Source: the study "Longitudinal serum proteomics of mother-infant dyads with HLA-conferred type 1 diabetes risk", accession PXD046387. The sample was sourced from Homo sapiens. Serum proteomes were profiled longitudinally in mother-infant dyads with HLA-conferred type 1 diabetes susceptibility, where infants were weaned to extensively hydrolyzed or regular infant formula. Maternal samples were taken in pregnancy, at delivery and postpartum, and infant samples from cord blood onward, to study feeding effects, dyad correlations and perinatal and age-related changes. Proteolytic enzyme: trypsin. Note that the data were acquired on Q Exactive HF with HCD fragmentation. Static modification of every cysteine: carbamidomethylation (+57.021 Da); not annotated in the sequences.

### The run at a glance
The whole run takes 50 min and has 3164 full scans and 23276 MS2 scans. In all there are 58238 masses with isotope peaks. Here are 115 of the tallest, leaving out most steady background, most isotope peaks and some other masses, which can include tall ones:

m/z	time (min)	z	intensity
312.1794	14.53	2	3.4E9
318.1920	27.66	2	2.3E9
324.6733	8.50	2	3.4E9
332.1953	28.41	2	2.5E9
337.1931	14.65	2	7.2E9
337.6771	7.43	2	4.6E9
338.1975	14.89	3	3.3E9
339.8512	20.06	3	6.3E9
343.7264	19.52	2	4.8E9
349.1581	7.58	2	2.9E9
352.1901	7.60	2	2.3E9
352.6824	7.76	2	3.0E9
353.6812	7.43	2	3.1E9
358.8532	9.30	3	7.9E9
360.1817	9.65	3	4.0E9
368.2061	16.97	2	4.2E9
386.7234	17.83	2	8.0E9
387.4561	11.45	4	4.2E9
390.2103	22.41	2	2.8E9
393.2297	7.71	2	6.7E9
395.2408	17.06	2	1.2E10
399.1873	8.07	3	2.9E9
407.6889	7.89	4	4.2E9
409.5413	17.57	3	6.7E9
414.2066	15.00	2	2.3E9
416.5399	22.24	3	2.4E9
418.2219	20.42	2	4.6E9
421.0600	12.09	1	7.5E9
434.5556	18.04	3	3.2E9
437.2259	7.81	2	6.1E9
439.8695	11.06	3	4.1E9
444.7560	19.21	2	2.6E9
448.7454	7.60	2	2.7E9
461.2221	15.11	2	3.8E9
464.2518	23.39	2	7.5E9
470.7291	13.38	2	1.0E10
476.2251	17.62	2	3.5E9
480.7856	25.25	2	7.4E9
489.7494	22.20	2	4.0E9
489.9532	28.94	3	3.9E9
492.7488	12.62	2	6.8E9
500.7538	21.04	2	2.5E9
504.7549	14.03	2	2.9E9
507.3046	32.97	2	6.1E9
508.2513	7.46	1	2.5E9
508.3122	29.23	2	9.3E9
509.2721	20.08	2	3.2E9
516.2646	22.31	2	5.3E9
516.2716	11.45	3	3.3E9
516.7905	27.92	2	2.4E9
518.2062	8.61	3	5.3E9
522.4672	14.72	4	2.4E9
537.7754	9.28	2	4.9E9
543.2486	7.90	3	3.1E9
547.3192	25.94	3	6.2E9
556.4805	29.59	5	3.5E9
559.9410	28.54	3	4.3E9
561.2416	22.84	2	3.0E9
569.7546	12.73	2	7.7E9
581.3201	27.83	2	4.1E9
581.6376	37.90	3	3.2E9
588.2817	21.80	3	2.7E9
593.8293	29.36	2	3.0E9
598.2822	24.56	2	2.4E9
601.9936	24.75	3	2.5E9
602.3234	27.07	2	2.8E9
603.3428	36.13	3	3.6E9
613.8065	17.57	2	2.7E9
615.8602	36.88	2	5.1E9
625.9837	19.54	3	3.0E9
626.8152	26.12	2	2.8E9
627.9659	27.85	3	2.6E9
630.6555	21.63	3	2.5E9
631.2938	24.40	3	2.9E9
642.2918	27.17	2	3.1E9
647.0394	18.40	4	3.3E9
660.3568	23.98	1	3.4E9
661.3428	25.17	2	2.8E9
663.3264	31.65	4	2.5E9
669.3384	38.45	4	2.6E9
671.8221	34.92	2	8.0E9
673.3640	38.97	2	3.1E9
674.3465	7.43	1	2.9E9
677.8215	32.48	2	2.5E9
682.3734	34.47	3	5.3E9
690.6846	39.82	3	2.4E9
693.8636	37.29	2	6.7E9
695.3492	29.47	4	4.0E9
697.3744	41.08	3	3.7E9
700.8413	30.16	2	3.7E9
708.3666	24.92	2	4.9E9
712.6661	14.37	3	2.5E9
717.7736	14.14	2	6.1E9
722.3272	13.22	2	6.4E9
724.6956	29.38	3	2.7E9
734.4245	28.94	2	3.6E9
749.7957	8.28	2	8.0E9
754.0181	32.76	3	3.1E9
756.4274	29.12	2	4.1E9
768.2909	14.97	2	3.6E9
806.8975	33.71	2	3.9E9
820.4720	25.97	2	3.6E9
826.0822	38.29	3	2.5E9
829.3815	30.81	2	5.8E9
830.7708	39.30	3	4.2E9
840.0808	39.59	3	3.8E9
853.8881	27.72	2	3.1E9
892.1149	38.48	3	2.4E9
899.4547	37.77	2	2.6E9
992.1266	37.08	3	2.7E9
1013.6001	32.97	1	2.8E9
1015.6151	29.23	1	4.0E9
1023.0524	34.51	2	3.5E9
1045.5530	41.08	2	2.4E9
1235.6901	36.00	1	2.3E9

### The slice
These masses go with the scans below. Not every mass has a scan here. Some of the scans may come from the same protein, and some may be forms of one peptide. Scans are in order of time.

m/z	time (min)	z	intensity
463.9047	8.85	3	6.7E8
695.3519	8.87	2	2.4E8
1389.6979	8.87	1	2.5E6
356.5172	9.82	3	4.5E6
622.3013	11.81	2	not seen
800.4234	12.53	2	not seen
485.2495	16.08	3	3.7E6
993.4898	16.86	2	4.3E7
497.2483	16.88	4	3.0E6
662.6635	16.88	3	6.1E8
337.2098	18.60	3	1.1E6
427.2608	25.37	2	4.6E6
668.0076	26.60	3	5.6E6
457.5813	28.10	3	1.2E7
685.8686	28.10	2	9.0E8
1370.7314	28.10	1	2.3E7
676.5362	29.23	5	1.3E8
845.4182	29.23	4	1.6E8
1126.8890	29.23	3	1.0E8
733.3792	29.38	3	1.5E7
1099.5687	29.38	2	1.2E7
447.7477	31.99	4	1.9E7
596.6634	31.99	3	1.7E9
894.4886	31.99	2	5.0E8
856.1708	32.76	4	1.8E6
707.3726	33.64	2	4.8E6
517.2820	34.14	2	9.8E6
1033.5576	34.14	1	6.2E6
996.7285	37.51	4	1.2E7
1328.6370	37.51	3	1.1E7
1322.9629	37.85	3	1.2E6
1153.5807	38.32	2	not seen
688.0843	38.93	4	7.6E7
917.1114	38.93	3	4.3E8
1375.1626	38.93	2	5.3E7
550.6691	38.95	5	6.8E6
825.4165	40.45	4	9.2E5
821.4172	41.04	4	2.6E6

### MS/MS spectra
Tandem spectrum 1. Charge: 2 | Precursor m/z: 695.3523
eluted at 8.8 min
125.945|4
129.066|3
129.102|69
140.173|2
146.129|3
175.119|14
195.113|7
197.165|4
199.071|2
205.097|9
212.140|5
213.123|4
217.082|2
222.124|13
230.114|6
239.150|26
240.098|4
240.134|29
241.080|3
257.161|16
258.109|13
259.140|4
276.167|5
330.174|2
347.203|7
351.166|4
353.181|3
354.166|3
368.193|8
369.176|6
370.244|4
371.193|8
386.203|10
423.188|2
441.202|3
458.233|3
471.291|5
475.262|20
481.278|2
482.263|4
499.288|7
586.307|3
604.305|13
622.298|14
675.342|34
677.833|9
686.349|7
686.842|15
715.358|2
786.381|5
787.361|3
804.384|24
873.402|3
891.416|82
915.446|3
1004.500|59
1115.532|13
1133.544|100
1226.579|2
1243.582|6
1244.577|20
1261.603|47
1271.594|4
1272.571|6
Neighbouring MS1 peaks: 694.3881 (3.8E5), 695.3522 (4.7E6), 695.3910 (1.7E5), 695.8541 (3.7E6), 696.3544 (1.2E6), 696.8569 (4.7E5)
Top candidate: KQELSEAEQATR [almost certain]
Source protein: Complement C3 (C3, P01024)
Fragment ions:
- y(1), 175.12
- internal-SE-H2O, 199.07
- internal-SE, 217.08
- internal-QE-CO, 230.11
- b(2)-H2O, 239.15
- internal-QE-H2O, 240.10
- b(2)-NH3, 240.13
- b(2), 257.16
- internal-QE, 258.11
- y(2)-NH3, 259.14
- y(2), 276.17
- y(3)-NH3, 330.17
- y(3), 347.20
- internal-QEL-H2O, 353.18
- b(3)-H2O, 368.19
- b(3)-NH3, 369.18
- internal-QEL, 371.19
- b(3), 386.20
- a(4), 471.29
- y(4), 475.26
- b(4)-H2O, 481.28
- b(4)-NH3, 482.26
- b(4), 499.29
- y(5), 604.31
- y(11)-H2O(2+), 622.30
- y(6), 675.34
- p-H2O(2+), 686.35
- p-NH3(2+), 686.84
- b(6), 715.36
- y(7)-H2O, 786.38
- y(7)-NH3, 787.36
- y(7), 804.38
- y(8)-H2O, 873.40
- y(8), 891.42
- b(8), 915.45
- y(9), 1004.50
- y(10)-H2O, 1115.53
- y(10), 1133.54
- y(11)-H2O, 1243.58
- y(11)-NH3, 1244.58
- y(11), 1261.60

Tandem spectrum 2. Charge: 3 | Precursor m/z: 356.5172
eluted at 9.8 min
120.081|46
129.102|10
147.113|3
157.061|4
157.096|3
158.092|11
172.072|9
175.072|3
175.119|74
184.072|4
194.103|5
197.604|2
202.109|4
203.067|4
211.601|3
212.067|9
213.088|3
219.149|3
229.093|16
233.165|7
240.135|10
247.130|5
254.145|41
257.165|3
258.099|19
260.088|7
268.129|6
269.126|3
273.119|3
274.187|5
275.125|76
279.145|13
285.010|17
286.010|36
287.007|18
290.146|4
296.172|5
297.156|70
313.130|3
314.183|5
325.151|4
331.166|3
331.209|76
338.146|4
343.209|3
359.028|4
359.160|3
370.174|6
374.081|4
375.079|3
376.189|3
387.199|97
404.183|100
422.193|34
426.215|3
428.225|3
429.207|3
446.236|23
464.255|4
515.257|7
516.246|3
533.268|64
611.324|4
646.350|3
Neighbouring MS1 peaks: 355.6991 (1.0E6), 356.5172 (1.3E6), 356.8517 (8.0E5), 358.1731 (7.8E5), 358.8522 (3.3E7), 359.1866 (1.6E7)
Top candidate: HHFISDGVR [almost certain]
Source protein: Complement C3 (C3, P01024)
Fragment ions:
- Imm-F, 120.08
- internal-GV-CO, 129.10
- internal-GV, 157.10
- y(1)-NH3, 158.09
- internal-SD-CO, 175.07
- y(1), 175.12
- internal-SD, 203.07
- b(3)(2+), 211.60
- a(2), 247.13
- internal-SDG, 260.09
- y(2), 274.19
- b(2), 275.13
- y(3)-NH3, 314.18
- y(3), 331.21
- b(3)-H2O, 404.18
- b(3), 422.19
- y(4)-H2O, 428.23
- y(4)-NH3, 429.21
- y(4), 446.24
- y(5)-H2O, 515.26
- y(5)-NH3, 516.25
- y(5), 533.27
- y(6), 646.35

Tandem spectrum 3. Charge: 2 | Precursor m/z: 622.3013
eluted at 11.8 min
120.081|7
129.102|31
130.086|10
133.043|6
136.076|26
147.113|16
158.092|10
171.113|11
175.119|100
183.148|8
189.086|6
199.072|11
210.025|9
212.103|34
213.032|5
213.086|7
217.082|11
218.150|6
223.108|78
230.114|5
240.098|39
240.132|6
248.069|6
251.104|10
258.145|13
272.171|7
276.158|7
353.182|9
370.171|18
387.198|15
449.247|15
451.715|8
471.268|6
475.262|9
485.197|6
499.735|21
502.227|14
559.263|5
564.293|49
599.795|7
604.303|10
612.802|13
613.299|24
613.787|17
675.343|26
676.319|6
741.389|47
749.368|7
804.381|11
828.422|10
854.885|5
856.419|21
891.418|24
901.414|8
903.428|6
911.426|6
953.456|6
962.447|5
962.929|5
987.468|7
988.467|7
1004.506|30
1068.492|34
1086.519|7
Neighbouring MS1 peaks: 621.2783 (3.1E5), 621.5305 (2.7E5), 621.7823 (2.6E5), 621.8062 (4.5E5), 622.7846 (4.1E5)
Compared with scan 1, the neutral mass is about 146.10 Da lighter. Recurring here: that scan's y(1), y(4), y(5), y(6), y(7), y(8) and y(9). Moved by the same mass: that scan's b(3) to 240.10 (b(2) here), b(4) to 353.18 (b(3) here).
Top candidate: QE(-18.01)LSEAEQATR [highly likely]
Source protein: Complement C3 (C3, P01024)
Fragment ions:
- y(1)-NH3, 158.09
- y(1), 175.12
- a(2), 212.10
- b(2), 240.10
- b(3), 353.18
- y(4), 475.26
- y(5), 604.30
- p-H2O(2+), 613.30
- p-NH3(2+), 613.79
- y(6), 675.34
- y(7), 804.38
- y(8), 891.42
- y(9)-NH3, 987.47
- y(9)-NH3 isotope, 988.47
- y(9), 1004.51

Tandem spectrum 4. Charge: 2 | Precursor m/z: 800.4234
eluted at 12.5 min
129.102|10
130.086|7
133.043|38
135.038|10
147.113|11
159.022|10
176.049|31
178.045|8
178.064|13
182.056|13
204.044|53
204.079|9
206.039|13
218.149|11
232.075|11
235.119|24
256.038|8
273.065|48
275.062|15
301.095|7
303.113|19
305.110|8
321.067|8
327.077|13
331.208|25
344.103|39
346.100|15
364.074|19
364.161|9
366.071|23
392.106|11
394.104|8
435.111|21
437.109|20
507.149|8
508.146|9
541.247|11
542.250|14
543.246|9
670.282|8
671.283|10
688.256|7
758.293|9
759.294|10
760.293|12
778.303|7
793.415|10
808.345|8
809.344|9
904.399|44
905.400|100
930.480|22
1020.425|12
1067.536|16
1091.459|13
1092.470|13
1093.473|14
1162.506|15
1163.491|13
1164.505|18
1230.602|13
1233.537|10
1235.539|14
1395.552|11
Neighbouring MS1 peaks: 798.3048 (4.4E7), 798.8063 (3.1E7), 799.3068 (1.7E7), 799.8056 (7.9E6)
Top candidate: KAAVYHHFISDGVR [highly likely]
Source protein: Complement C3 (C3, P01024)
Fragment ions:
- y(3), 331.21
- y(7), 793.42
- y(8), 930.48
- y(9), 1067.54
- y(10), 1230.60

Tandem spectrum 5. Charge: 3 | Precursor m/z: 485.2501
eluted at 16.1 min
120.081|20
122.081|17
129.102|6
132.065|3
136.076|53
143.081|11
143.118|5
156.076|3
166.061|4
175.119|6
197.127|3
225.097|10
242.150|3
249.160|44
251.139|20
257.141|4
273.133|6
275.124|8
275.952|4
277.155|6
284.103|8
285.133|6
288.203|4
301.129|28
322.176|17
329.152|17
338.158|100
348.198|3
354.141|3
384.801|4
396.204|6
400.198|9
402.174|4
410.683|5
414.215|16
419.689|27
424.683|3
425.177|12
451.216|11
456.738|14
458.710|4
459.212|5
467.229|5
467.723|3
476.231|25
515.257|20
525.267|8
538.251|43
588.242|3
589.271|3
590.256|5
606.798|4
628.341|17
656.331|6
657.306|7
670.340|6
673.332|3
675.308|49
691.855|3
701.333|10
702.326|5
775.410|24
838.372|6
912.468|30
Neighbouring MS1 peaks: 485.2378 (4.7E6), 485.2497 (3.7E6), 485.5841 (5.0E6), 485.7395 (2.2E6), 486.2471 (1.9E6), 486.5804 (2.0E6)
Top candidate: AAVYHHFISD(-18.01)GVR [about even]; alternatively AAVYHHFIS(-18.01)DGVR [less likely]
Source protein: Complement C3 (C3, P01024)
Fragment ions (first sequence):
- Imm-F, 120.08
- Imm-Y, 136.08
- b(2), 143.08
- y(1), 175.12
- b(3), 242.15
- internal-VYH, 400.20
- y(8)(2+), 456.74
- y(5), 515.26
- y(9)(2+), 525.27
- y(10)(2+), 606.80
- y(6), 628.34
- y(11)(2+), 656.33
- y(12)(2+), 691.86
- y(7), 775.41
- y(8), 912.47

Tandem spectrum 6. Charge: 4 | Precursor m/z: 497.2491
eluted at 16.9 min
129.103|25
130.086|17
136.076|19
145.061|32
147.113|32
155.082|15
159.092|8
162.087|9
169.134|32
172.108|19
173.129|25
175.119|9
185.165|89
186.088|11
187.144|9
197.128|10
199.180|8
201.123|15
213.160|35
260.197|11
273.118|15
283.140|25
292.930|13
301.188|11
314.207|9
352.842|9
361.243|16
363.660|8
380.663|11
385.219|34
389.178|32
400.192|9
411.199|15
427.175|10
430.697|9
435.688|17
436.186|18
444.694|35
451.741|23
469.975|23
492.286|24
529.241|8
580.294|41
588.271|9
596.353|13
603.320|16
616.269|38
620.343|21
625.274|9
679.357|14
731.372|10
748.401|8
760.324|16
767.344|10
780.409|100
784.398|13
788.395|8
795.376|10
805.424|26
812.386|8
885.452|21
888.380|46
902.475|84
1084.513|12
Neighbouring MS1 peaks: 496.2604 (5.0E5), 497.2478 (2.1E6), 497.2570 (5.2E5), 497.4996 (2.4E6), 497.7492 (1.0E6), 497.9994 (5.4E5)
Top candidate: SGQSEDRQPVPGQQMTLK [almost certain]
Source protein: Complement C3 (C3, P01024)
Fragment ions:
- y(1)-H2O, 129.10
- y(1)-NH3, 130.09
- b(2), 145.06
- y(1), 147.11
- y(2), 260.20
- b(3), 273.12
- internal-PGQ, 283.14
- y(3), 361.24
- b(7)(2+), 380.66
- internal-DRQ, 400.19
- internal-PGQQ, 411.20
- b(8)-H2O(2+), 435.69
- b(8)-NH3(2+), 436.19
- b(8)(2+), 444.69
- y(8)(2+), 451.74
- y(4), 492.29
- y(5)-NH3, 603.32
- y(5), 620.34
- y(6)-NH3, 731.37
- y(6), 748.40
- b(7), 760.32
- y(7)-NH3, 788.40
- y(7), 805.42
- y(8)-NH3, 885.45
- b(8), 888.38
- y(8), 902.48

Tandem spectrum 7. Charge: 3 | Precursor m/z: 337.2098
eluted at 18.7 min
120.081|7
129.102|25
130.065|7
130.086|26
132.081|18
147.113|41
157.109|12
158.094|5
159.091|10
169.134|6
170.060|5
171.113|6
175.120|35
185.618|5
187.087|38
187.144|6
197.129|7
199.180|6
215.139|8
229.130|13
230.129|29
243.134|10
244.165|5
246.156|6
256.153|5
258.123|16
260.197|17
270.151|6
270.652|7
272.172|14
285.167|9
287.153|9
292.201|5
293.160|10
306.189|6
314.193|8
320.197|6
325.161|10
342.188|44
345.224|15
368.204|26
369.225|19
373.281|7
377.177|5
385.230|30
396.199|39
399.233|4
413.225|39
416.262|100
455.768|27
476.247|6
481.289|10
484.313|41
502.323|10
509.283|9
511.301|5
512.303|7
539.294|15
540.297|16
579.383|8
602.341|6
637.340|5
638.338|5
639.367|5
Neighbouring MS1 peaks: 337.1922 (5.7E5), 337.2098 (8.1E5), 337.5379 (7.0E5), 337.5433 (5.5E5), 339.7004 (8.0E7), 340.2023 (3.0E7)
Top candidate: RQGALE(-18.01)LIK [highly likely]
Source protein: Complement C3 (C3, P01024)
Fragment ions:
- y(1)-H2O, 129.10
- y(1)-NH3, 130.09
- y(1), 147.11
- y(3)(2+), 187.14
- y(2), 260.20
- b(2), 285.17
- a(3), 314.19
- b(3)-NH3, 325.16
- b(3), 342.19
- y(3), 373.28
- a(4), 385.23
- b(4)-NH3, 396.20
- b(4), 413.23
- y(4), 484.31
- b(5)-NH3, 509.28
- y(5)-H2O, 579.38
- b(6), 637.34

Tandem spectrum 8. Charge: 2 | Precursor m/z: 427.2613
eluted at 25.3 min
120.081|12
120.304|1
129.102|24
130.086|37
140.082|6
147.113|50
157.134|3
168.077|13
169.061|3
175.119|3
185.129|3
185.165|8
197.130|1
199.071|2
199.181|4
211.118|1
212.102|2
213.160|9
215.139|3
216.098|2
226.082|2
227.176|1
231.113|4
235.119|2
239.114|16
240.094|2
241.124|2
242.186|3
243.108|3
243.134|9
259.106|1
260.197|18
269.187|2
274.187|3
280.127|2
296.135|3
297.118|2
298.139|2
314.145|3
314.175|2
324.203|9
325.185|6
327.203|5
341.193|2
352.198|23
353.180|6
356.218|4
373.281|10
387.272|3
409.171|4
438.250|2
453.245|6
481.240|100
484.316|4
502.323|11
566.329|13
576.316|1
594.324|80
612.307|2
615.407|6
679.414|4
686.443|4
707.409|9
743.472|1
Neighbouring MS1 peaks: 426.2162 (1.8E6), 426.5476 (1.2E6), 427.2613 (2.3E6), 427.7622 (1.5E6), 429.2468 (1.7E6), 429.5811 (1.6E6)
Top candidate: none found

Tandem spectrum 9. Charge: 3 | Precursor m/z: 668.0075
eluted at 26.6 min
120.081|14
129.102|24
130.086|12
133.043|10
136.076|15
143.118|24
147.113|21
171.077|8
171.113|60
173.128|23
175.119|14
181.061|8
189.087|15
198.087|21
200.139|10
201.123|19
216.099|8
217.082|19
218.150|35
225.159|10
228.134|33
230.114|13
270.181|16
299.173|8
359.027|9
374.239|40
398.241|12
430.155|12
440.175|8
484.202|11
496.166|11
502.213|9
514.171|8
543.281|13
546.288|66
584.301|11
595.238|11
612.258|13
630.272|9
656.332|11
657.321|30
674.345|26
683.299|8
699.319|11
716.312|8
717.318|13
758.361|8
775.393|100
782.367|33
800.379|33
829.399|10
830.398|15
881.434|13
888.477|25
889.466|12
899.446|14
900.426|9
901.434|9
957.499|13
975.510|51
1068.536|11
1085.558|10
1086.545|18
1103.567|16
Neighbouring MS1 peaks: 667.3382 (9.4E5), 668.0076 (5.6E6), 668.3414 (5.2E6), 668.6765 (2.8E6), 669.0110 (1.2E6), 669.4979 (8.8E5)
Top candidate: VAVQGEDTVQSLTQGDGVAK [almost certain]
Source protein: Complement C3 (C3, P01024)
Fragment ions:
- y(1)-H2O, 129.10
- y(1)-NH3, 130.09
- a(2), 143.12
- y(1), 147.11
- b(2), 171.11
- internal-DT-CO, 189.09
- internal-QS-H2O, 198.09
- y(2)-H2O, 200.14
- y(2)-NH3, 201.12
- internal-QS, 216.10
- internal-DT, 217.08
- y(2), 218.15
- internal-VQ, 228.13
- internal-TQ, 230.11
- b(3), 270.18
- internal-AVQ, 299.17
- y(4), 374.24
- b(4), 398.24
- internal-QGED, 430.16
- y(11)-H2O(2+), 543.28
- y(6), 546.29
- b(6), 584.30
- y(7)-H2O, 656.33
- y(7)-NH3, 657.32
- y(7), 674.35
- y(8)-NH3, 758.36
- y(8), 775.39
- b(8)-H2O, 782.37
- b(8), 800.38
- b(9)-H2O, 881.43
- y(9), 888.48
- b(9), 899.45
- y(10)-H2O, 957.50
- y(10), 975.51
- y(11)-H2O, 1085.56
- y(11)-NH3, 1086.55
- y(11), 1103.57

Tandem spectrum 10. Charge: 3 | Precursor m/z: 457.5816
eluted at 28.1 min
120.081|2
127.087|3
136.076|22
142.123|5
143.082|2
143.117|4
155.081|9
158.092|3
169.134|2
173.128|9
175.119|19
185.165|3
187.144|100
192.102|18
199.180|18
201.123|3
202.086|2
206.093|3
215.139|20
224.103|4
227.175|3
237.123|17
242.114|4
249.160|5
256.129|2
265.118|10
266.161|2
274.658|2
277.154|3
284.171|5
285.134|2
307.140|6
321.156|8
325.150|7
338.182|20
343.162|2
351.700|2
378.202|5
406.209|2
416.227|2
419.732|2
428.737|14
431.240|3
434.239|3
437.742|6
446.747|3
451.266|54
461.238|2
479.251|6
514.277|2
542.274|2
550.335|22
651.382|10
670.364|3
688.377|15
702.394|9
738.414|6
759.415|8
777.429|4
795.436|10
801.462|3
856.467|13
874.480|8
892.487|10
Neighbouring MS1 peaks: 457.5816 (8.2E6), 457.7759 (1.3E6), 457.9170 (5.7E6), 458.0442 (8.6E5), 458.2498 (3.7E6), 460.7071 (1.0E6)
Top candidate: TIYTPGSTVLYR [almost certain]
Source protein: Complement C3 (C3, P01024)
Fragment ions:
- internal-PG-CO, 127.09
- Imm-Y, 136.08
- internal-PG, 155.08
- y(1)-NH3, 158.09
- internal-TV-CO, 173.13
- y(1), 175.12
- a(2), 187.14
- internal-TV, 201.12
- b(2), 215.14
- internal-PGS-H2O, 224.10
- internal-YT-CO, 237.12
- internal-PGS, 242.11
- internal-IY-CO, 249.16
- internal-TPG, 256.13
- internal-YT, 265.12
- internal-IY, 277.15
- y(2)-NH3, 321.16
- y(2), 338.18
- internal-TPGS, 343.16
- b(3), 378.20
- y(3)-NH3, 434.24
- y(8)-H2O(2+), 437.74
- y(8)(2+), 446.75
- y(3), 451.27
- b(4)-H2O, 461.24
- b(4), 479.25
- y(4), 550.34
- y(5), 651.38
- y(6), 738.41
- y(7)-H2O, 777.43
- y(7), 795.44
- y(8)-H2O, 874.48
- y(8), 892.49

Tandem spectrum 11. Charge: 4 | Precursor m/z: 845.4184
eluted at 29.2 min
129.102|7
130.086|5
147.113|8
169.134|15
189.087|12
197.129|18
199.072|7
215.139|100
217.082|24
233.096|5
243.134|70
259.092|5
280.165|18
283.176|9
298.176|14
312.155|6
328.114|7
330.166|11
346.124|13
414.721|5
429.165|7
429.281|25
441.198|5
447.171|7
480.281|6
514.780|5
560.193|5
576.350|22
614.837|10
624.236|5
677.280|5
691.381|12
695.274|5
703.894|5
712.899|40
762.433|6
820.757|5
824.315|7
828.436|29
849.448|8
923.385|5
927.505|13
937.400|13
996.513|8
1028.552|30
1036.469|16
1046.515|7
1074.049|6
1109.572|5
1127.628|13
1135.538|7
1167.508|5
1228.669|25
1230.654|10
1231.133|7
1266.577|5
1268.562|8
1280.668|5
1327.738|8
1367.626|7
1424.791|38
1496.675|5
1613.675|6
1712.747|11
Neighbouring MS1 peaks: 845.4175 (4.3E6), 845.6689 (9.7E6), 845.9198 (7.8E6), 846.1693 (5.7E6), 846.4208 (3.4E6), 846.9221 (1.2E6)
Top candidate: LESEETMVLEAHDAQGDVPVTVTVHDFPGKK [almost certain]
Source protein: Complement C3 (C3, P01024)
Fragment ions:
- y(1)-H2O, 129.10
- y(1)-NH3, 130.09
- y(1), 147.11
- internal-VP-CO, 169.13
- internal-ES-CO, 189.09
- internal-VP, 197.13
- internal-ES-H2O, 199.07
- a(2), 215.14
- internal-ES, 217.08
- internal-TM, 233.10
- b(2), 243.13
- internal-EE, 259.09
- y(5)-NH3(2+), 280.17
- internal-PGK, 283.18
- internal-PVT, 298.18
- b(3)-H2O, 312.16
- internal-ESE-H2O, 328.11
- b(3), 330.17
- internal-ESE, 346.12
- y(7)(2+), 414.72
- y(4), 429.28
- b(4)-H2O, 441.20
- internal-SEET, 447.17
- y(9)(2+), 514.78
- y(5), 576.35
- y(11)(2+), 614.84
- y(6), 691.38
- y(13)-H2O(2+), 703.89
- y(13)(2+), 712.90
- y(14)(2+), 762.43
- y(23)(3+), 820.76
- y(7), 828.44
- y(8), 927.51
- y(19)-H2O(2+), 996.51
- y(9), 1028.55
- y(20)(2+), 1074.05
- y(21)(2+), 1109.57
- y(10), 1127.63
- y(11), 1228.67
- y(12), 1327.74
- y(13), 1424.79

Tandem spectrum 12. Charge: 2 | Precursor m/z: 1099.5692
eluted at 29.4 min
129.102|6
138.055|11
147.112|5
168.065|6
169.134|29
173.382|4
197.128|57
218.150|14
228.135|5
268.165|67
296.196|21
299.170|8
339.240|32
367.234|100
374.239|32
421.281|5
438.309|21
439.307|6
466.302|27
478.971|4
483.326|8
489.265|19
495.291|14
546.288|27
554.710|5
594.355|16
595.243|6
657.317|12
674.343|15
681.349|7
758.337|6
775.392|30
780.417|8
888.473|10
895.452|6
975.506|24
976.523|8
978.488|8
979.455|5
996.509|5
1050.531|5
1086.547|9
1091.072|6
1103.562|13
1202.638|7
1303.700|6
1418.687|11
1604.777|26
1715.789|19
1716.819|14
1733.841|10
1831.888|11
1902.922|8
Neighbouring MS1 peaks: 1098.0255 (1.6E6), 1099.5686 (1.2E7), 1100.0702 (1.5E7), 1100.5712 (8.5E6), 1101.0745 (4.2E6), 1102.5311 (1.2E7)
Relative to scan 9, this peptide measures about 196.12 Da heavier. Recurring here: that scan's y(2), y(4), y(6), y(7), y(8), y(9), y(10) and y(11). Moved by the same mass: scan 9's b(2) to 367.23 (b(4) here), b(3) to 466.30 (b(5) here), b(4) to 594.36 (b(6) here), b(6) to 780.42 (b(8) here), b(8) to 996.51 (b(10) here).
Top candidate: VPVAVQGEDTVQSLTQGDGVAK [almost certain]
Source protein: Complement C3 (C3, P01024)
Fragment ions:
- y(1)-H2O, 129.10
- y(1), 147.11
- a(2), 169.13
- b(2), 197.13
- y(2), 218.15
- internal-VQ, 228.14
- internal-PVA, 268.17
- b(3), 296.20
- internal-AVQ, 299.17
- a(4), 339.24
- b(4), 367.23
- y(4), 374.24
- a(5), 438.31
- b(5), 466.30
- y(5), 489.27
- internal-PVAVQ, 495.29
- y(6), 546.29
- b(6), 594.36
- y(7)-NH3, 657.32
- y(7), 674.34
- y(8), 775.39
- b(8), 780.42
- y(9), 888.47
- b(9), 895.45
- y(10), 975.51
- b(10)-H2O, 978.49
- b(10), 996.51
- y(11)-NH3, 1086.55
- y(11), 1103.56
- y(12), 1202.64
- y(13), 1303.70
- y(16), 1604.78
- y(17)-NH3, 1715.79
- y(18), 1831.89
- y(19), 1902.92

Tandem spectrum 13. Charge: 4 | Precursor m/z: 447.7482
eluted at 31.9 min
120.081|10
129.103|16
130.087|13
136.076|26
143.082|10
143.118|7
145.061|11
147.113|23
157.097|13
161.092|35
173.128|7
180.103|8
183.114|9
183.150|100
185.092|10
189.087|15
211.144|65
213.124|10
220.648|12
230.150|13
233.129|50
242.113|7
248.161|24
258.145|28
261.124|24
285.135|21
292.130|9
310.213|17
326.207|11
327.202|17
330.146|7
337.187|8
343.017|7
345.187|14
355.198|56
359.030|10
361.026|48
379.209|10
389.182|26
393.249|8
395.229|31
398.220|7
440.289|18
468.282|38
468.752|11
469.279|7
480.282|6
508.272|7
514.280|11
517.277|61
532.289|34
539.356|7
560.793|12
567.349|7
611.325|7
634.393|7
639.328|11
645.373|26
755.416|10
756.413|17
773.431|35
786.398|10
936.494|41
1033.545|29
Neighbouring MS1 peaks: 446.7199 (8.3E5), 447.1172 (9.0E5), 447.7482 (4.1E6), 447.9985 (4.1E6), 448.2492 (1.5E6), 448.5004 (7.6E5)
Top candidate: SGIPIVTSPYQIHFTK [almost certain]
Source protein: Complement C3 (C3, P01024)
Fragment ions:
- Imm-F, 120.08
- y(1)-H2O, 129.10
- y(1)-NH3, 130.09
- Imm-Y, 136.08
- b(2), 145.06
- y(1), 147.11
- internal-SP-CO, 157.10
- internal-TS-CO, 161.09
- internal-IP-CO, 183.15
- internal-SP, 185.09
- internal-TS, 189.09
- internal-IP, 211.14
- a(3), 230.15
- internal-PY-CO, 233.13
- y(2), 248.16
- b(3), 258.15
- internal-PY, 261.12
- internal-HF, 285.14
- internal-YQ, 292.13
- internal-PIV, 310.21
- a(4), 327.20
- b(4)-H2O, 337.19
- y(8)(3+), 345.19
- b(4), 355.20
- internal-QIH, 379.21
- internal-PYQ, 389.18
- y(3), 395.23
- internal-IHF, 398.22
- a(5), 440.29
- b(5), 468.28
- y(7)(2+), 468.75
- y(8)-H2O(2+), 508.27
- y(4)-H2O, 514.28
- y(8)(2+), 517.28
- y(4), 532.29
- a(6), 539.36
- y(9)(2+), 560.79
- b(6), 567.35
- internal-PYQIH, 639.33
- y(5), 645.37
- y(6), 773.43
- internal-PYQIHF, 786.40
- y(7), 936.49
- y(8), 1033.55

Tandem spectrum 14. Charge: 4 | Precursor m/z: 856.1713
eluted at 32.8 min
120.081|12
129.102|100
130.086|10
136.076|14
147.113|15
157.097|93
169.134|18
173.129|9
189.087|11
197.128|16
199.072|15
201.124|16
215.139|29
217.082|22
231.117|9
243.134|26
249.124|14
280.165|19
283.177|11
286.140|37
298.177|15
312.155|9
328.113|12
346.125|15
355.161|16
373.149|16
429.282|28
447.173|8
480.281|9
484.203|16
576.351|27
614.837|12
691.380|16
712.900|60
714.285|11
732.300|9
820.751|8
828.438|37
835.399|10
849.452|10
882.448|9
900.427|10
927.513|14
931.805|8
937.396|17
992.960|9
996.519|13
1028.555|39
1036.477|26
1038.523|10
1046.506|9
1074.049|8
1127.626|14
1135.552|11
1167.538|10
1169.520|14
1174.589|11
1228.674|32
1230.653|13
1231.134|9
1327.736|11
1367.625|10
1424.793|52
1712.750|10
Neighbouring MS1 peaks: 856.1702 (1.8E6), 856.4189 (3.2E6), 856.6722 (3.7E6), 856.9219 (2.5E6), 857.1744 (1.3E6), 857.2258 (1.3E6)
Compared with scan 11, the neutral mass is about 43.01 Da heavier. Shared peaks include scan 11's y(10), y(11), y(11)(2+), y(12), y(13), y(13)(2+), y(20)(2+) and y(23)(3+). Moved by the same mass: scan 11's b(2) to 286.14.
Top candidate: (+43.01)-LESEETMVLEAHDAQGDVPVTVTVHDFPGKK [highly likely]
Source protein: Complement C3 (C3, P01024)
Fragment ions:
- Imm-F, 120.08
- a(1), 129.10
- y(1)-NH3, 130.09
- y(1), 147.11
- b(1), 157.10
- internal-VP-CO, 169.13
- internal-VT-CO, 173.13
- internal-ES-CO, 189.09
- internal-VP, 197.13
- internal-ES-H2O, 199.07
- internal-VT, 201.12
- internal-LE-CO, 215.14
- internal-ES, 217.08
- internal-MV, 231.12
- internal-LE, 243.13
- y(5)-NH3(2+), 280.17
- internal-PGK, 283.18
- b(2), 286.14
- internal-PVT, 298.18
- internal-DVP, 312.16
- internal-ESE-H2O, 328.11
- internal-ESE, 346.13
- b(3)-H2O, 355.16
- y(4), 429.28
- internal-SEET, 447.17
- b(4)-H2O, 484.20
- y(5), 576.35
- y(11)(2+), 614.84
- y(6), 691.38
- y(13)(2+), 712.90
- b(6), 732.30
- y(23)(3+), 820.75
- y(7), 828.44
- y(8), 927.51
- y(19)-H2O(2+), 996.52
- y(9), 1028.56
- y(20)(2+), 1074.05
- y(10), 1127.63
- y(11), 1228.67
- y(12), 1327.74
- y(13), 1424.79

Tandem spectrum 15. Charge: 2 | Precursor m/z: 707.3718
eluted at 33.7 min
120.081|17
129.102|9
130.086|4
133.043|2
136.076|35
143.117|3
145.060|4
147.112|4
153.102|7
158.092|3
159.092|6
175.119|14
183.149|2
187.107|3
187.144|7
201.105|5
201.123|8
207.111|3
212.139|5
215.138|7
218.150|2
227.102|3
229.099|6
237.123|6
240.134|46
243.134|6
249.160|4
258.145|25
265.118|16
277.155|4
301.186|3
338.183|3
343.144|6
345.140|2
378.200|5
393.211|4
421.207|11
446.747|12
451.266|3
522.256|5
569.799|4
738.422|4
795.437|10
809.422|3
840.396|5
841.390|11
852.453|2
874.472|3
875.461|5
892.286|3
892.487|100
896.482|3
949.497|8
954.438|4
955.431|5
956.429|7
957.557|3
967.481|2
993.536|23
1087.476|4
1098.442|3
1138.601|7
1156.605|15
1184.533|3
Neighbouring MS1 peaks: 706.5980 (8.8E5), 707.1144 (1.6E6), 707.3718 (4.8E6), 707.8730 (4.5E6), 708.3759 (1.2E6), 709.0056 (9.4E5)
Relative to scan 10, the neutral mass is about 43.01 Da heavier. The peaks in common include that scan's y(1), y(2), y(3), y(6), y(7), y(8) and y(8)(2+). Shifted by that mass: that scan's b(2) to 258.15, b(3) to 421.21, b(4) to 522.26.
Top candidate: (+43.01)-TIYTPGSTVLYR [highly likely]
Source protein: Complement C3 (C3, P01024)
Fragment ions:
- Imm-Y, 136.08
- b(1), 145.06
- y(1)-NH3, 158.09
- y(1), 175.12
- internal-TV, 201.12
- internal-YT-CO, 237.12
- b(2)-H2O, 240.13
- internal-IY-CO, 249.16
- b(2), 258.15
- internal-YT, 265.12
- internal-IY, 277.16
- y(2), 338.18
- internal-IYT, 378.20
- a(3), 393.21
- b(3), 421.21
- y(8)(2+), 446.75
- y(3), 451.27
- b(4), 522.26
- y(10)-H2O(2+), 569.80
- y(6), 738.42
- y(7), 795.44
- y(8)-H2O, 874.47
- y(8)-NH3, 875.46
- y(8), 892.49
- y(9), 993.54
- y(10), 1156.61

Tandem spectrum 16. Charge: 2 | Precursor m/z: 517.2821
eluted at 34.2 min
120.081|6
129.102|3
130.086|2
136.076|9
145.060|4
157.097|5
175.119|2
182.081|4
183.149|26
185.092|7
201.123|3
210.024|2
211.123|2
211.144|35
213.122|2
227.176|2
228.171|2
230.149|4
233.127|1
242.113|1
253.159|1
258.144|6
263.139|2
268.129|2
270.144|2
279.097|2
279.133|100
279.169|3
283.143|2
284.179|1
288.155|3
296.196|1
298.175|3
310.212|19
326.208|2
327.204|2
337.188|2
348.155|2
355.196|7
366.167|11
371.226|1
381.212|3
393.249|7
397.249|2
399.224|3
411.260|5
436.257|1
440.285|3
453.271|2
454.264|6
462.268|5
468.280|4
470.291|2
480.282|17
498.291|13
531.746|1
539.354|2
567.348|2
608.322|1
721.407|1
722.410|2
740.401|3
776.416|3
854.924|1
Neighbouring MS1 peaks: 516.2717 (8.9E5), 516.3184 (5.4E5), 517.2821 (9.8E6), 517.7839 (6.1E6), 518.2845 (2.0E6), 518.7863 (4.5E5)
Compared with scan 13, the neutral mass is about 754.41 Da lighter. Shared peaks include scan 13's b(2), b(3), b(4), b(5) and b(6). Shifted by that mass: scan 13's y(7) to 182.08 (y(1) here), y(8) to 279.13 (y(2) here).
Top candidate: SGIPIVTSPY [almost certain]
Source protein: Complement C3 (C3, P01024)
Fragment ions:
- Imm-Y, 136.08
- b(2), 145.06
- internal-SP-CO, 157.10
- y(1), 182.08
- internal-IP-CO, 183.15
- internal-SP, 185.09
- internal-VT, 201.12
- internal-IP, 211.14
- a(3), 230.15
- b(3), 258.14
- internal-VTS-H2O, 270.14
- y(2), 279.13
- internal-VTS, 288.16
- internal-PIV, 310.21
- a(4), 327.20
- b(4)-H2O, 337.19
- y(3)-H2O, 348.16
- b(4), 355.20
- y(3), 366.17
- internal-PIVT, 411.26
- a(5), 440.29
- b(5), 468.28
- internal-PIVTS, 498.29
- a(6), 539.35
- b(6), 567.35
- y(7), 776.42

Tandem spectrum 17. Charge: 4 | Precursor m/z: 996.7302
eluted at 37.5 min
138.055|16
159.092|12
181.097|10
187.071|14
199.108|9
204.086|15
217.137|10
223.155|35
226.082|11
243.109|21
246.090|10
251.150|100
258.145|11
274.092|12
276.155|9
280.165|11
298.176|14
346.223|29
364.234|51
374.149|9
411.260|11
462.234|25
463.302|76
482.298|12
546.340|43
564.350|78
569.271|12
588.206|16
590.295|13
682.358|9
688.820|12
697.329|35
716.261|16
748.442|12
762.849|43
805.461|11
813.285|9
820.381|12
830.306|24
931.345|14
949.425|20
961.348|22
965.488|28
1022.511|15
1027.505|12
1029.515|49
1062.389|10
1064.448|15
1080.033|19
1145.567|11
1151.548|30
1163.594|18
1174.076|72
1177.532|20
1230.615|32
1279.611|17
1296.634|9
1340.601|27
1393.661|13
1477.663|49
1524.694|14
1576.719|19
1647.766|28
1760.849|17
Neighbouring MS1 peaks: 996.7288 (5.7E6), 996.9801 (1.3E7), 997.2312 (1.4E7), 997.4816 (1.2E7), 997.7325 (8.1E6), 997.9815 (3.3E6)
Top candidate: HLIVTPSGCGEQNMIGMTPTVIAVHYLDETEQWEK [almost certain]
Source protein: Complement C3 (C3, P01024)
Fragment ions:
- Imm-W, 159.09
- internal-TP-H2O, 181.10
- internal-GE, 187.07
- internal-TP, 199.11
- a(2), 223.16
- internal-QN, 243.11
- internal-NM, 246.09
- b(2), 251.15
- y(2)-H2O, 258.15
- y(2), 276.16
- internal-VTP-H2O, 280.17
- internal-VTP, 298.18
- b(3)-H2O, 346.22
- b(3), 364.23
- internal-QNM, 374.15
- internal-IVTP, 411.26
- y(3), 462.23
- b(4), 463.30
- internal-PTVIA, 482.30
- b(5)-H2O, 546.34
- b(5), 564.35
- internal-PSGCGE, 588.21
- y(4), 590.30
- b(13)-NH3(2+), 688.82
- b(13)(2+), 697.33
- b(7), 748.44
- b(14)(2+), 762.85
- b(8), 805.46
- y(6), 820.38
- y(7), 949.43
- b(9), 965.49
- b(10), 1022.51
- y(17)(2+), 1029.52
- y(8), 1064.45
- y(18)(2+), 1080.03
- y(19)(2+), 1145.57
- b(11), 1151.55
- y(20)(2+), 1174.08
- y(9), 1177.53
- y(21)(2+), 1230.62
- b(12), 1279.61
- y(10), 1340.60
- b(13), 1393.66
- y(11), 1477.66
- b(14), 1524.69
- y(12), 1576.72
- y(13), 1647.77
- y(14), 1760.85

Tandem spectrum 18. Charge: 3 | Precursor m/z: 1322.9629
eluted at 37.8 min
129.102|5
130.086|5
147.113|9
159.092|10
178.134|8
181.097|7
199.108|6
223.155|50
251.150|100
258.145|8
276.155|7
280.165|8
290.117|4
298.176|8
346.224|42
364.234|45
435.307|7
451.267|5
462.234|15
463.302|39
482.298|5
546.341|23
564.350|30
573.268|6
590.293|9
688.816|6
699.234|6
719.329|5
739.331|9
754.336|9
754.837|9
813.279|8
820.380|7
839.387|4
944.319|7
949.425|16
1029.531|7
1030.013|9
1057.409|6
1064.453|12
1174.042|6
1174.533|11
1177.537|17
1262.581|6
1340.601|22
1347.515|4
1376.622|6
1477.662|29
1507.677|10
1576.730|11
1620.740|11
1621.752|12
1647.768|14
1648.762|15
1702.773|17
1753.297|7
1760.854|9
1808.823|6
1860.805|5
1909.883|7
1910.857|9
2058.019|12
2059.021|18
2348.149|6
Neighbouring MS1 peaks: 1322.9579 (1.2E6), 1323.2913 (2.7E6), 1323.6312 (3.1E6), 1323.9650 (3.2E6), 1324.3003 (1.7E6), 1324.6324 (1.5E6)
Top candidate: HLIVTPSGCGEQ(-17.03)NMIGMTPTVIAVHYLDETEQWEK [about even]; alternatively HLIVTPSGCGEQN(-17.03)MIGMTPTVIAVHYLDETEQWEK [less likely]
Source protein: Complement C3 (C3, P01024), if the peptide is right
Fragment ions (first sequence):
- y(1)-H2O, 129.10
- y(1)-NH3, 130.09
- y(1), 147.11
- Imm-W, 159.09
- internal-TP-H2O, 181.10
- internal-TP, 199.11
- a(2), 223.16
- b(2), 251.15
- y(2)-H2O, 258.15
- y(2), 276.16
- internal-VTP-H2O, 280.17
- internal-GMT, 290.12
- internal-VTP, 298.18
- b(3)-H2O, 346.22
- b(3), 364.23
- a(4), 435.31
- y(3), 462.23
- b(4), 463.30
- internal-PTVIA, 482.30
- b(5)-H2O, 546.34
- b(5), 564.35
- y(4)-NH3, 573.27
- y(4), 590.29
- b(13)(2+), 688.82
- y(5), 719.33
- y(11)(2+), 739.33
- b(14)(2+), 754.34
- b(14)(2+) isotope, 754.84
- y(6), 820.38
- b(16)(2+), 839.39
- y(7), 949.43
- y(8), 1064.45
- y(9), 1177.54
- b(12), 1262.58
- y(10), 1340.60
- b(13), 1376.62
- y(11), 1477.66
- b(14), 1507.68
- y(12), 1576.73
- b(15), 1620.74
- b(15) isotope, 1621.75
- y(13), 1647.77
- y(13) isotope, 1648.76
- y(14), 1760.85
- b(17), 1808.82
- y(17), 2058.02
- y(17) isotope, 2059.02

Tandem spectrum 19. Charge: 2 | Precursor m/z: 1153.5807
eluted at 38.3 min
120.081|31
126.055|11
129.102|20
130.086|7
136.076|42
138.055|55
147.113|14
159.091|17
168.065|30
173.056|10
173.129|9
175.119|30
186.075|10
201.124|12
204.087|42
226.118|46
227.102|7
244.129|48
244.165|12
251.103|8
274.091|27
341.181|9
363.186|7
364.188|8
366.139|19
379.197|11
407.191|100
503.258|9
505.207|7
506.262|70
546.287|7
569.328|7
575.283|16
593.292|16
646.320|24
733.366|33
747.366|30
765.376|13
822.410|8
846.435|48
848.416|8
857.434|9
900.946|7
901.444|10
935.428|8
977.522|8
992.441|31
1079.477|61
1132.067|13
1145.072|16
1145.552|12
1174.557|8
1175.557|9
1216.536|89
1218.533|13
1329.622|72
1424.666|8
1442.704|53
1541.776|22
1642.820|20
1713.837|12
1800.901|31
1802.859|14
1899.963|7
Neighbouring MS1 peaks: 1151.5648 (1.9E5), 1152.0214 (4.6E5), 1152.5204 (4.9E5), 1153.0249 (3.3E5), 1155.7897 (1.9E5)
Top candidate: (+43.01)-SLYVSATVILHSGSDMVQAER [highly likely]
Source protein: Complement C3 (C3, P01024)
Fragment ions:
- Imm-Y, 136.08
- internal-TV-CO, 173.13
- y(1), 175.12
- internal-TV, 201.12
- b(2)-H2O, 226.12
- b(2), 244.13
- a(3), 379.20
- b(3), 407.19
- y(4), 503.26
- b(4), 506.26
- b(5)-H2O, 575.28
- b(5), 593.29
- b(6)-H2O, 646.32
- y(6), 733.37
- b(7)-H2O, 747.37
- b(7), 765.38
- b(8)-H2O, 846.44
- y(16)(2+), 857.43
- y(17)(2+), 900.95
- y(17)(2+) isotope, 901.44
- y(8), 935.43
- b(9), 977.52
- y(9), 992.44
- y(10), 1079.48
- p-NH3(2+), 1145.07
- y(11), 1216.54
- y(12), 1329.62
- y(13), 1442.70
- y(14), 1541.78
- y(15), 1642.82
- y(17), 1800.90
- y(18), 1899.96

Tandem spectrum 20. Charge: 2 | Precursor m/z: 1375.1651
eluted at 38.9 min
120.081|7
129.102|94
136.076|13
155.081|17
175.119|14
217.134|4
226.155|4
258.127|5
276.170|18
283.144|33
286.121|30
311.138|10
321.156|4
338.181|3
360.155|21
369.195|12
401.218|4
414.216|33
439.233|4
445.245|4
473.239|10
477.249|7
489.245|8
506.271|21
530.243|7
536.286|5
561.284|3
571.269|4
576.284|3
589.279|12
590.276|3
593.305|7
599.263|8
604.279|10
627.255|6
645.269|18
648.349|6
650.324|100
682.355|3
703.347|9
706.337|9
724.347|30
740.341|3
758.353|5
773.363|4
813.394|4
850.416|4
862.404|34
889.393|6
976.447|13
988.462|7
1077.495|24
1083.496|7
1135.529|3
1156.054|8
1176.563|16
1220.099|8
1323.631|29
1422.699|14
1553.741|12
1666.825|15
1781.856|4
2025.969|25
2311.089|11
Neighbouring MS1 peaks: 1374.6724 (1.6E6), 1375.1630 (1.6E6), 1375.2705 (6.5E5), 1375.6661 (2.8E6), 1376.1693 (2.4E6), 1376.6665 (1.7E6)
Top candidate: YFKPGMPFDLMVFVTNPDGSPAYR [almost certain]
Source protein: Complement C3 (C3, P01024)
Fragment ions:
- Imm-F, 120.08
- Imm-Y, 136.08
- internal-PG, 155.08
- y(1), 175.12
- internal-KP, 226.16
- internal-FK, 276.17
- a(2), 283.14
- internal-PGM, 286.12
- b(2), 311.14
- y(2)-NH3, 321.16
- y(2), 338.18
- internal-PFD, 360.16
- internal-KPGM, 414.22
- b(3), 439.23
- internal-PFDL, 473.24
- internal-MVFV, 477.25
- y(4)-NH3, 489.25
- y(4), 506.27
- internal-PGMPF, 530.24
- b(4), 536.29
- b(5)-NH3, 576.28
- b(5), 593.31
- internal-PFDLM, 604.28
- internal-PGMPFD, 645.27
- y(6), 650.32
- internal-PFDLMV, 703.35
- b(6)-H2O, 706.34
- b(6), 724.35
- y(8), 862.40
- y(9), 976.45
- y(10), 1077.50
- b(9), 1083.50
- y(21)(2+), 1156.05
- y(11), 1176.56
- y(22)(2+), 1220.10
- y(12), 1323.63
- y(13), 1422.70
- y(14), 1553.74
- y(15), 1666.83
- y(16), 1781.86
- y(18), 2025.97
- y(21), 2311.09

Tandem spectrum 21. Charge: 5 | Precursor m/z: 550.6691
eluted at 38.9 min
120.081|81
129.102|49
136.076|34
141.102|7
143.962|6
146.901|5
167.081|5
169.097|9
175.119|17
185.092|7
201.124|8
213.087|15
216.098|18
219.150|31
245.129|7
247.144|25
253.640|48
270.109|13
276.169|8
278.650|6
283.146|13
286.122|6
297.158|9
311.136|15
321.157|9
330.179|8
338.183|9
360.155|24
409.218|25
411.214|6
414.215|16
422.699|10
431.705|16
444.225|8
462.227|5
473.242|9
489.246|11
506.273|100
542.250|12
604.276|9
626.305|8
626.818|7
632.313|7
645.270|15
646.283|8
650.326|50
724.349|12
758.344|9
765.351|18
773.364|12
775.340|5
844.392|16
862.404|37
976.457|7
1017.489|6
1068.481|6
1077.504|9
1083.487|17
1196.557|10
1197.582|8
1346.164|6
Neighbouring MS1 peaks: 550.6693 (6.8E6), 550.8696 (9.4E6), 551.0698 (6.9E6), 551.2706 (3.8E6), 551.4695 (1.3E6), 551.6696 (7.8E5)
Same neutral mass as scan 20, in a different charge state and at about the same time. The peaks in common include that scan's b(9), y(1), y(2), y(4), y(6), y(8), y(9) and y(10).
Top candidate: YFKPGMPFDLMVFVTNPDGSPAYR [almost certain]
Source protein: Complement C3 (C3, P01024)
Fragment ions:
- Imm-F, 120.08
- Imm-Y, 136.08
- internal-PA-CO, 141.10
- internal-SP-H2O, 167.08
- internal-PA, 169.10
- y(1), 175.12
- internal-SP, 185.09
- internal-VT, 201.12
- internal-PD, 213.09
- internal-TN, 216.10
- internal-VF-CO, 219.15
- y(4)-NH3(2+), 245.13
- internal-VF, 247.14
- y(4)(2+), 253.64
- internal-PDG, 270.11
- internal-FK, 276.17
- a(2), 283.15
- internal-PGM, 286.12
- b(5)(2+), 297.16
- b(2), 311.14
- y(2)-NH3, 321.16
- y(2), 338.18
- internal-PFD, 360.16
- y(3), 409.22
- internal-KPGM, 414.22
- y(8)-H2O(2+), 422.70
- y(8)(2+), 431.71
- internal-PFDL, 473.24
- y(4)-NH3, 489.25
- y(4), 506.27
- b(9)(2+), 542.25
- internal-PFDLM, 604.28
- y(6)-H2O, 632.31
- internal-PGMPFD, 645.27
- y(6), 650.33
- b(6), 724.35
- y(7), 765.35
- y(8)-H2O, 844.39
- y(8), 862.40
- y(9), 976.46
- y(10), 1077.50
- b(9), 1083.49
- b(22)-H2O(2+), 1197.58

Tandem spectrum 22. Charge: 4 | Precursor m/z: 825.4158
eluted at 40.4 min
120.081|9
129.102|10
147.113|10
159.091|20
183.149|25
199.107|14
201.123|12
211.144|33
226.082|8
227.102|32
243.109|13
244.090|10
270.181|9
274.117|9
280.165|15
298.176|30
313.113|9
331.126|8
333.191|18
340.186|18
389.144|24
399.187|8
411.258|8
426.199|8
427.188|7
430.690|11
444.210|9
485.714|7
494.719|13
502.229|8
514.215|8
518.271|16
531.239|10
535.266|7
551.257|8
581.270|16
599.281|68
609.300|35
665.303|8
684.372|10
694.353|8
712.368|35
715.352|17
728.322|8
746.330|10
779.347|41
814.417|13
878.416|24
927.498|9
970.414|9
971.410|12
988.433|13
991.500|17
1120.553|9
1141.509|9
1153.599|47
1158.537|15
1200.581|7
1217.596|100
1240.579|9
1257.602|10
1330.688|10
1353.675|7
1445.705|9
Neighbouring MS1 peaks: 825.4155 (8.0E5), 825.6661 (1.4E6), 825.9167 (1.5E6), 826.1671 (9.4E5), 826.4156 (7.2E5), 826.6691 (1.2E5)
Top candidate: QDSLSSQNQLGVLPLSWDIPELVNM(+15.99)GQWK [almost certain]
Source protein: Complement C3 (C3, P01024)
Fragment ions:
- y(1)-H2O, 129.10
- y(1), 147.11
- Imm-W, 159.09
- internal-LP-CO, 183.15
- internal-PE-CO, 199.11
- internal-SL, 201.12
- internal-LP, 211.14
- b(2)-H2O, 226.08
- internal-PE, 227.10
- internal-QN, 243.11
- b(2), 244.09
- internal-LGV, 270.18
- internal-SW, 274.12
- internal-PLS-H2O, 280.17
- internal-PLS, 298.18
- b(3)-H2O, 313.11
- b(3), 331.13
- y(2), 333.19
- internal-IPE, 340.19
- internal-SWD, 389.14
- internal-LPLS, 411.26
- b(4)-H2O, 426.20
- b(4), 444.21
- internal-LSWD, 502.23
- b(5)-NH3, 514.22
- y(4), 518.27
- b(5), 531.24
- internal-PLSWD, 599.28
- y(10)(2+), 609.30
- y(5), 665.30
- internal-PLSWDI, 712.37
- y(6)-CH4SO, 715.35
- b(7)-H2O, 728.32
- b(7), 746.33
- y(6), 779.35
- y(7)-CH4SO, 814.42
- y(7), 878.42
- y(8)-CH4SO, 927.50
- b(9)-H2O, 970.41
- b(9)-NH3, 971.41
- b(9), 988.43
- y(8), 991.50
- y(9), 1120.55
- b(11)-NH3, 1141.51
- y(10)-CH4SO, 1153.60
- b(11), 1158.54
- y(10), 1217.60
- b(12)-NH3, 1240.58
- b(12), 1257.60
- y(11), 1330.69
- b(13)-NH3, 1353.68
- y(12), 1445.71

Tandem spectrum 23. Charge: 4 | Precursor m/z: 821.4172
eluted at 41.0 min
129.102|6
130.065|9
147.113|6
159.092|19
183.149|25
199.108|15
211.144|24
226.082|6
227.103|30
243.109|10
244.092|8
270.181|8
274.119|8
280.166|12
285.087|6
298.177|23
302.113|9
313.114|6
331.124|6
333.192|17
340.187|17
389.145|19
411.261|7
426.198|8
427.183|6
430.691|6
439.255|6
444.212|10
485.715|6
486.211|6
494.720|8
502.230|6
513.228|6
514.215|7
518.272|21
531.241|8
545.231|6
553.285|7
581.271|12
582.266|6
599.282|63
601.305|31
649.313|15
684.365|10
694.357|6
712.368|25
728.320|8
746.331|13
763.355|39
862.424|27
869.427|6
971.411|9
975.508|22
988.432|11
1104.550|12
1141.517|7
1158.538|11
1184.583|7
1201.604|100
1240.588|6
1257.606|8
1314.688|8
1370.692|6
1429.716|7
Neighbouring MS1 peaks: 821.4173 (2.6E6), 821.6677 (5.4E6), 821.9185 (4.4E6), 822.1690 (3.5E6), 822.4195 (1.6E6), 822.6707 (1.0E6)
Relative to scan 22, this peptide measures about 15.99 Da lighter. Recurring here: scan 22's b(5), b(7), b(9), b(11), b(12), y(1), y(2) and y(4). Shifted by that mass: that scan's y(5) to 649.31, y(6) to 763.36, y(7) to 862.42, y(8) to 975.51, y(9) to 1104.55.
Top candidate: QDSLSSQNQLGVLPLSWDIPELVNMGQWK [almost certain]
Source protein: Complement C3 (C3, P01024)
Fragment ions:
- y(1)-H2O, 129.10
- y(1), 147.11
- Imm-W, 159.09
- internal-LP-CO, 183.15
- internal-PE-CO, 199.11
- internal-LP, 211.14
- b(2)-H2O, 226.08
- internal-PE, 227.10
- internal-QN, 243.11
- b(2), 244.09
- internal-LGV, 270.18
- internal-SW, 274.12
- internal-PLS-H2O, 280.17
- internal-PLS, 298.18
- internal-WD, 302.11
- b(3)-H2O, 313.11
- b(3), 331.12
- y(2), 333.19
- internal-IPE, 340.19
- internal-SWD, 389.15
- internal-LPLS, 411.26
- b(4)-H2O, 426.20
- b(4)-NH3, 427.18
- internal-PELV, 439.26
- b(4), 444.21
- internal-LSWD, 502.23
- b(5)-H2O, 513.23
- b(5)-NH3, 514.22
- y(4), 518.27
- b(5), 531.24
- internal-PLSWD, 599.28
- y(10)(2+), 601.31
- y(5), 649.31
- internal-PLSWDI, 712.37
- b(7)-H2O, 728.32
- b(7), 746.33
- y(6), 763.36
- y(7), 862.42
- b(9)-NH3, 971.41
- y(8), 975.51
- b(9), 988.43
- y(9), 1104.55
- b(11)-NH3, 1141.52
- b(11), 1158.54
- y(10)-NH3, 1184.58
- y(10), 1201.60
- b(12)-NH3, 1240.59
- b(12), 1257.61
- y(11), 1314.69
- b(13), 1370.69
- y(12), 1429.72

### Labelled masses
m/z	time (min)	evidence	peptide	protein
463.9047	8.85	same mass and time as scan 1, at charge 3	KQELSEAEQATR	C3
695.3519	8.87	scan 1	KQELSEAEQATR	C3
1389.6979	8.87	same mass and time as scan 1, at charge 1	KQELSEAEQATR	C3
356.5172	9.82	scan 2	HHFISDGVR	C3
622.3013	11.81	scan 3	QE(-18.01)LSEAEQATR	C3
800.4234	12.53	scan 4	KAAVYHHFISDGVR	C3
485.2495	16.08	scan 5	AAVYHHFISD(-18.01)GVR (site uncertain)	C3
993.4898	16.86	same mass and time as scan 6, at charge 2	SGQSEDRQPVPGQQMTLK	C3
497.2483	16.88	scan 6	SGQSEDRQPVPGQQMTLK	C3
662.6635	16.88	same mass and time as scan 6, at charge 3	SGQSEDRQPVPGQQMTLK	C3
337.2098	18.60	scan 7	RQGALE(-18.01)LIK	C3
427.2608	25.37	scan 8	not assigned	-
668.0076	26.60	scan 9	VAVQGEDTVQSLTQGDGVAK	C3
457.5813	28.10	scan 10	TIYTPGSTVLYR	C3
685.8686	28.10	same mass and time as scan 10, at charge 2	TIYTPGSTVLYR	C3
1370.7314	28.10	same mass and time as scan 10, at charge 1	TIYTPGSTVLYR	C3
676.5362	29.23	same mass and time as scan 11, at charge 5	LESEETMVLEAHDAQGDVPVTVTVHDFPGKK	C3
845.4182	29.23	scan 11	LESEETMVLEAHDAQGDVPVTVTVHDFPGKK	C3
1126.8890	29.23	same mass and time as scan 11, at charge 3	LESEETMVLEAHDAQGDVPVTVTVHDFPGKK	C3
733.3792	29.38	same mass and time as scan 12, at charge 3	VPVAVQGEDTVQSLTQGDGVAK	C3
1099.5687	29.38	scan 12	VPVAVQGEDTVQSLTQGDGVAK	C3
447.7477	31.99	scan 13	SGIPIVTSPYQIHFTK	C3
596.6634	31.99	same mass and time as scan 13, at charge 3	SGIPIVTSPYQIHFTK	C3
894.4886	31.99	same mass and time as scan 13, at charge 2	SGIPIVTSPYQIHFTK	C3
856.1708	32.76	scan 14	(+43.01)-LESEETMVLEAHDAQGDVPVTVTVHDFPGKK	C3
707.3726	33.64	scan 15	(+43.01)-TIYTPGSTVLYR	C3
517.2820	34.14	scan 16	SGIPIVTSPY	C3
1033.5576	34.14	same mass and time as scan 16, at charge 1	SGIPIVTSPY	C3
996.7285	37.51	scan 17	HLIVTPSGCGEQNMIGMTPTVIAVHYLDETEQWEK	C3
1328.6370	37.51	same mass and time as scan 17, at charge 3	HLIVTPSGCGEQNMIGMTPTVIAVHYLDETEQWEK	C3
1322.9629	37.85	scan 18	HLIVTPSGCGEQ(-17.03)NMIGMTPTVIAVHYLDETEQWEK (only a guess)	C3, if the peptide is right
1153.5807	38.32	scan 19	(+43.01)-SLYVSATVILHSGSDMVQAER	C3
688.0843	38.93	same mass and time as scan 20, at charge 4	YFKPGMPFDLMVFVTNPDGSPAYR	C3
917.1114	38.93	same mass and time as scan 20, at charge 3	YFKPGMPFDLMVFVTNPDGSPAYR	C3
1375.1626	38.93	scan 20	YFKPGMPFDLMVFVTNPDGSPAYR	C3
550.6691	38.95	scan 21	YFKPGMPFDLMVFVTNPDGSPAYR	C3
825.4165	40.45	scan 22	QDSLSSQNQLGVLPLSWDIPELVNM(+15.99)GQWK	C3
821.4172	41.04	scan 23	QDSLSSQNQLGVLPLSWDIPELVNMGQWK	C3

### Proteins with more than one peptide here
- Scans 1, 2, 3, 4, 5, 6, 7, 9, 10, 11, 12, 13, 14, 15, 16, 17, 19, 20, 21, 22 and 23: 17 peptides of Complement C3 (C3, P01024). These scans cover residues 36-66, 137-148, 177-205, 323-359, 363-408, 428-439, 567-584, 913-926, 1002-1036 and 1042-1050 of its 1663 residues. Scan 18 may belong here too.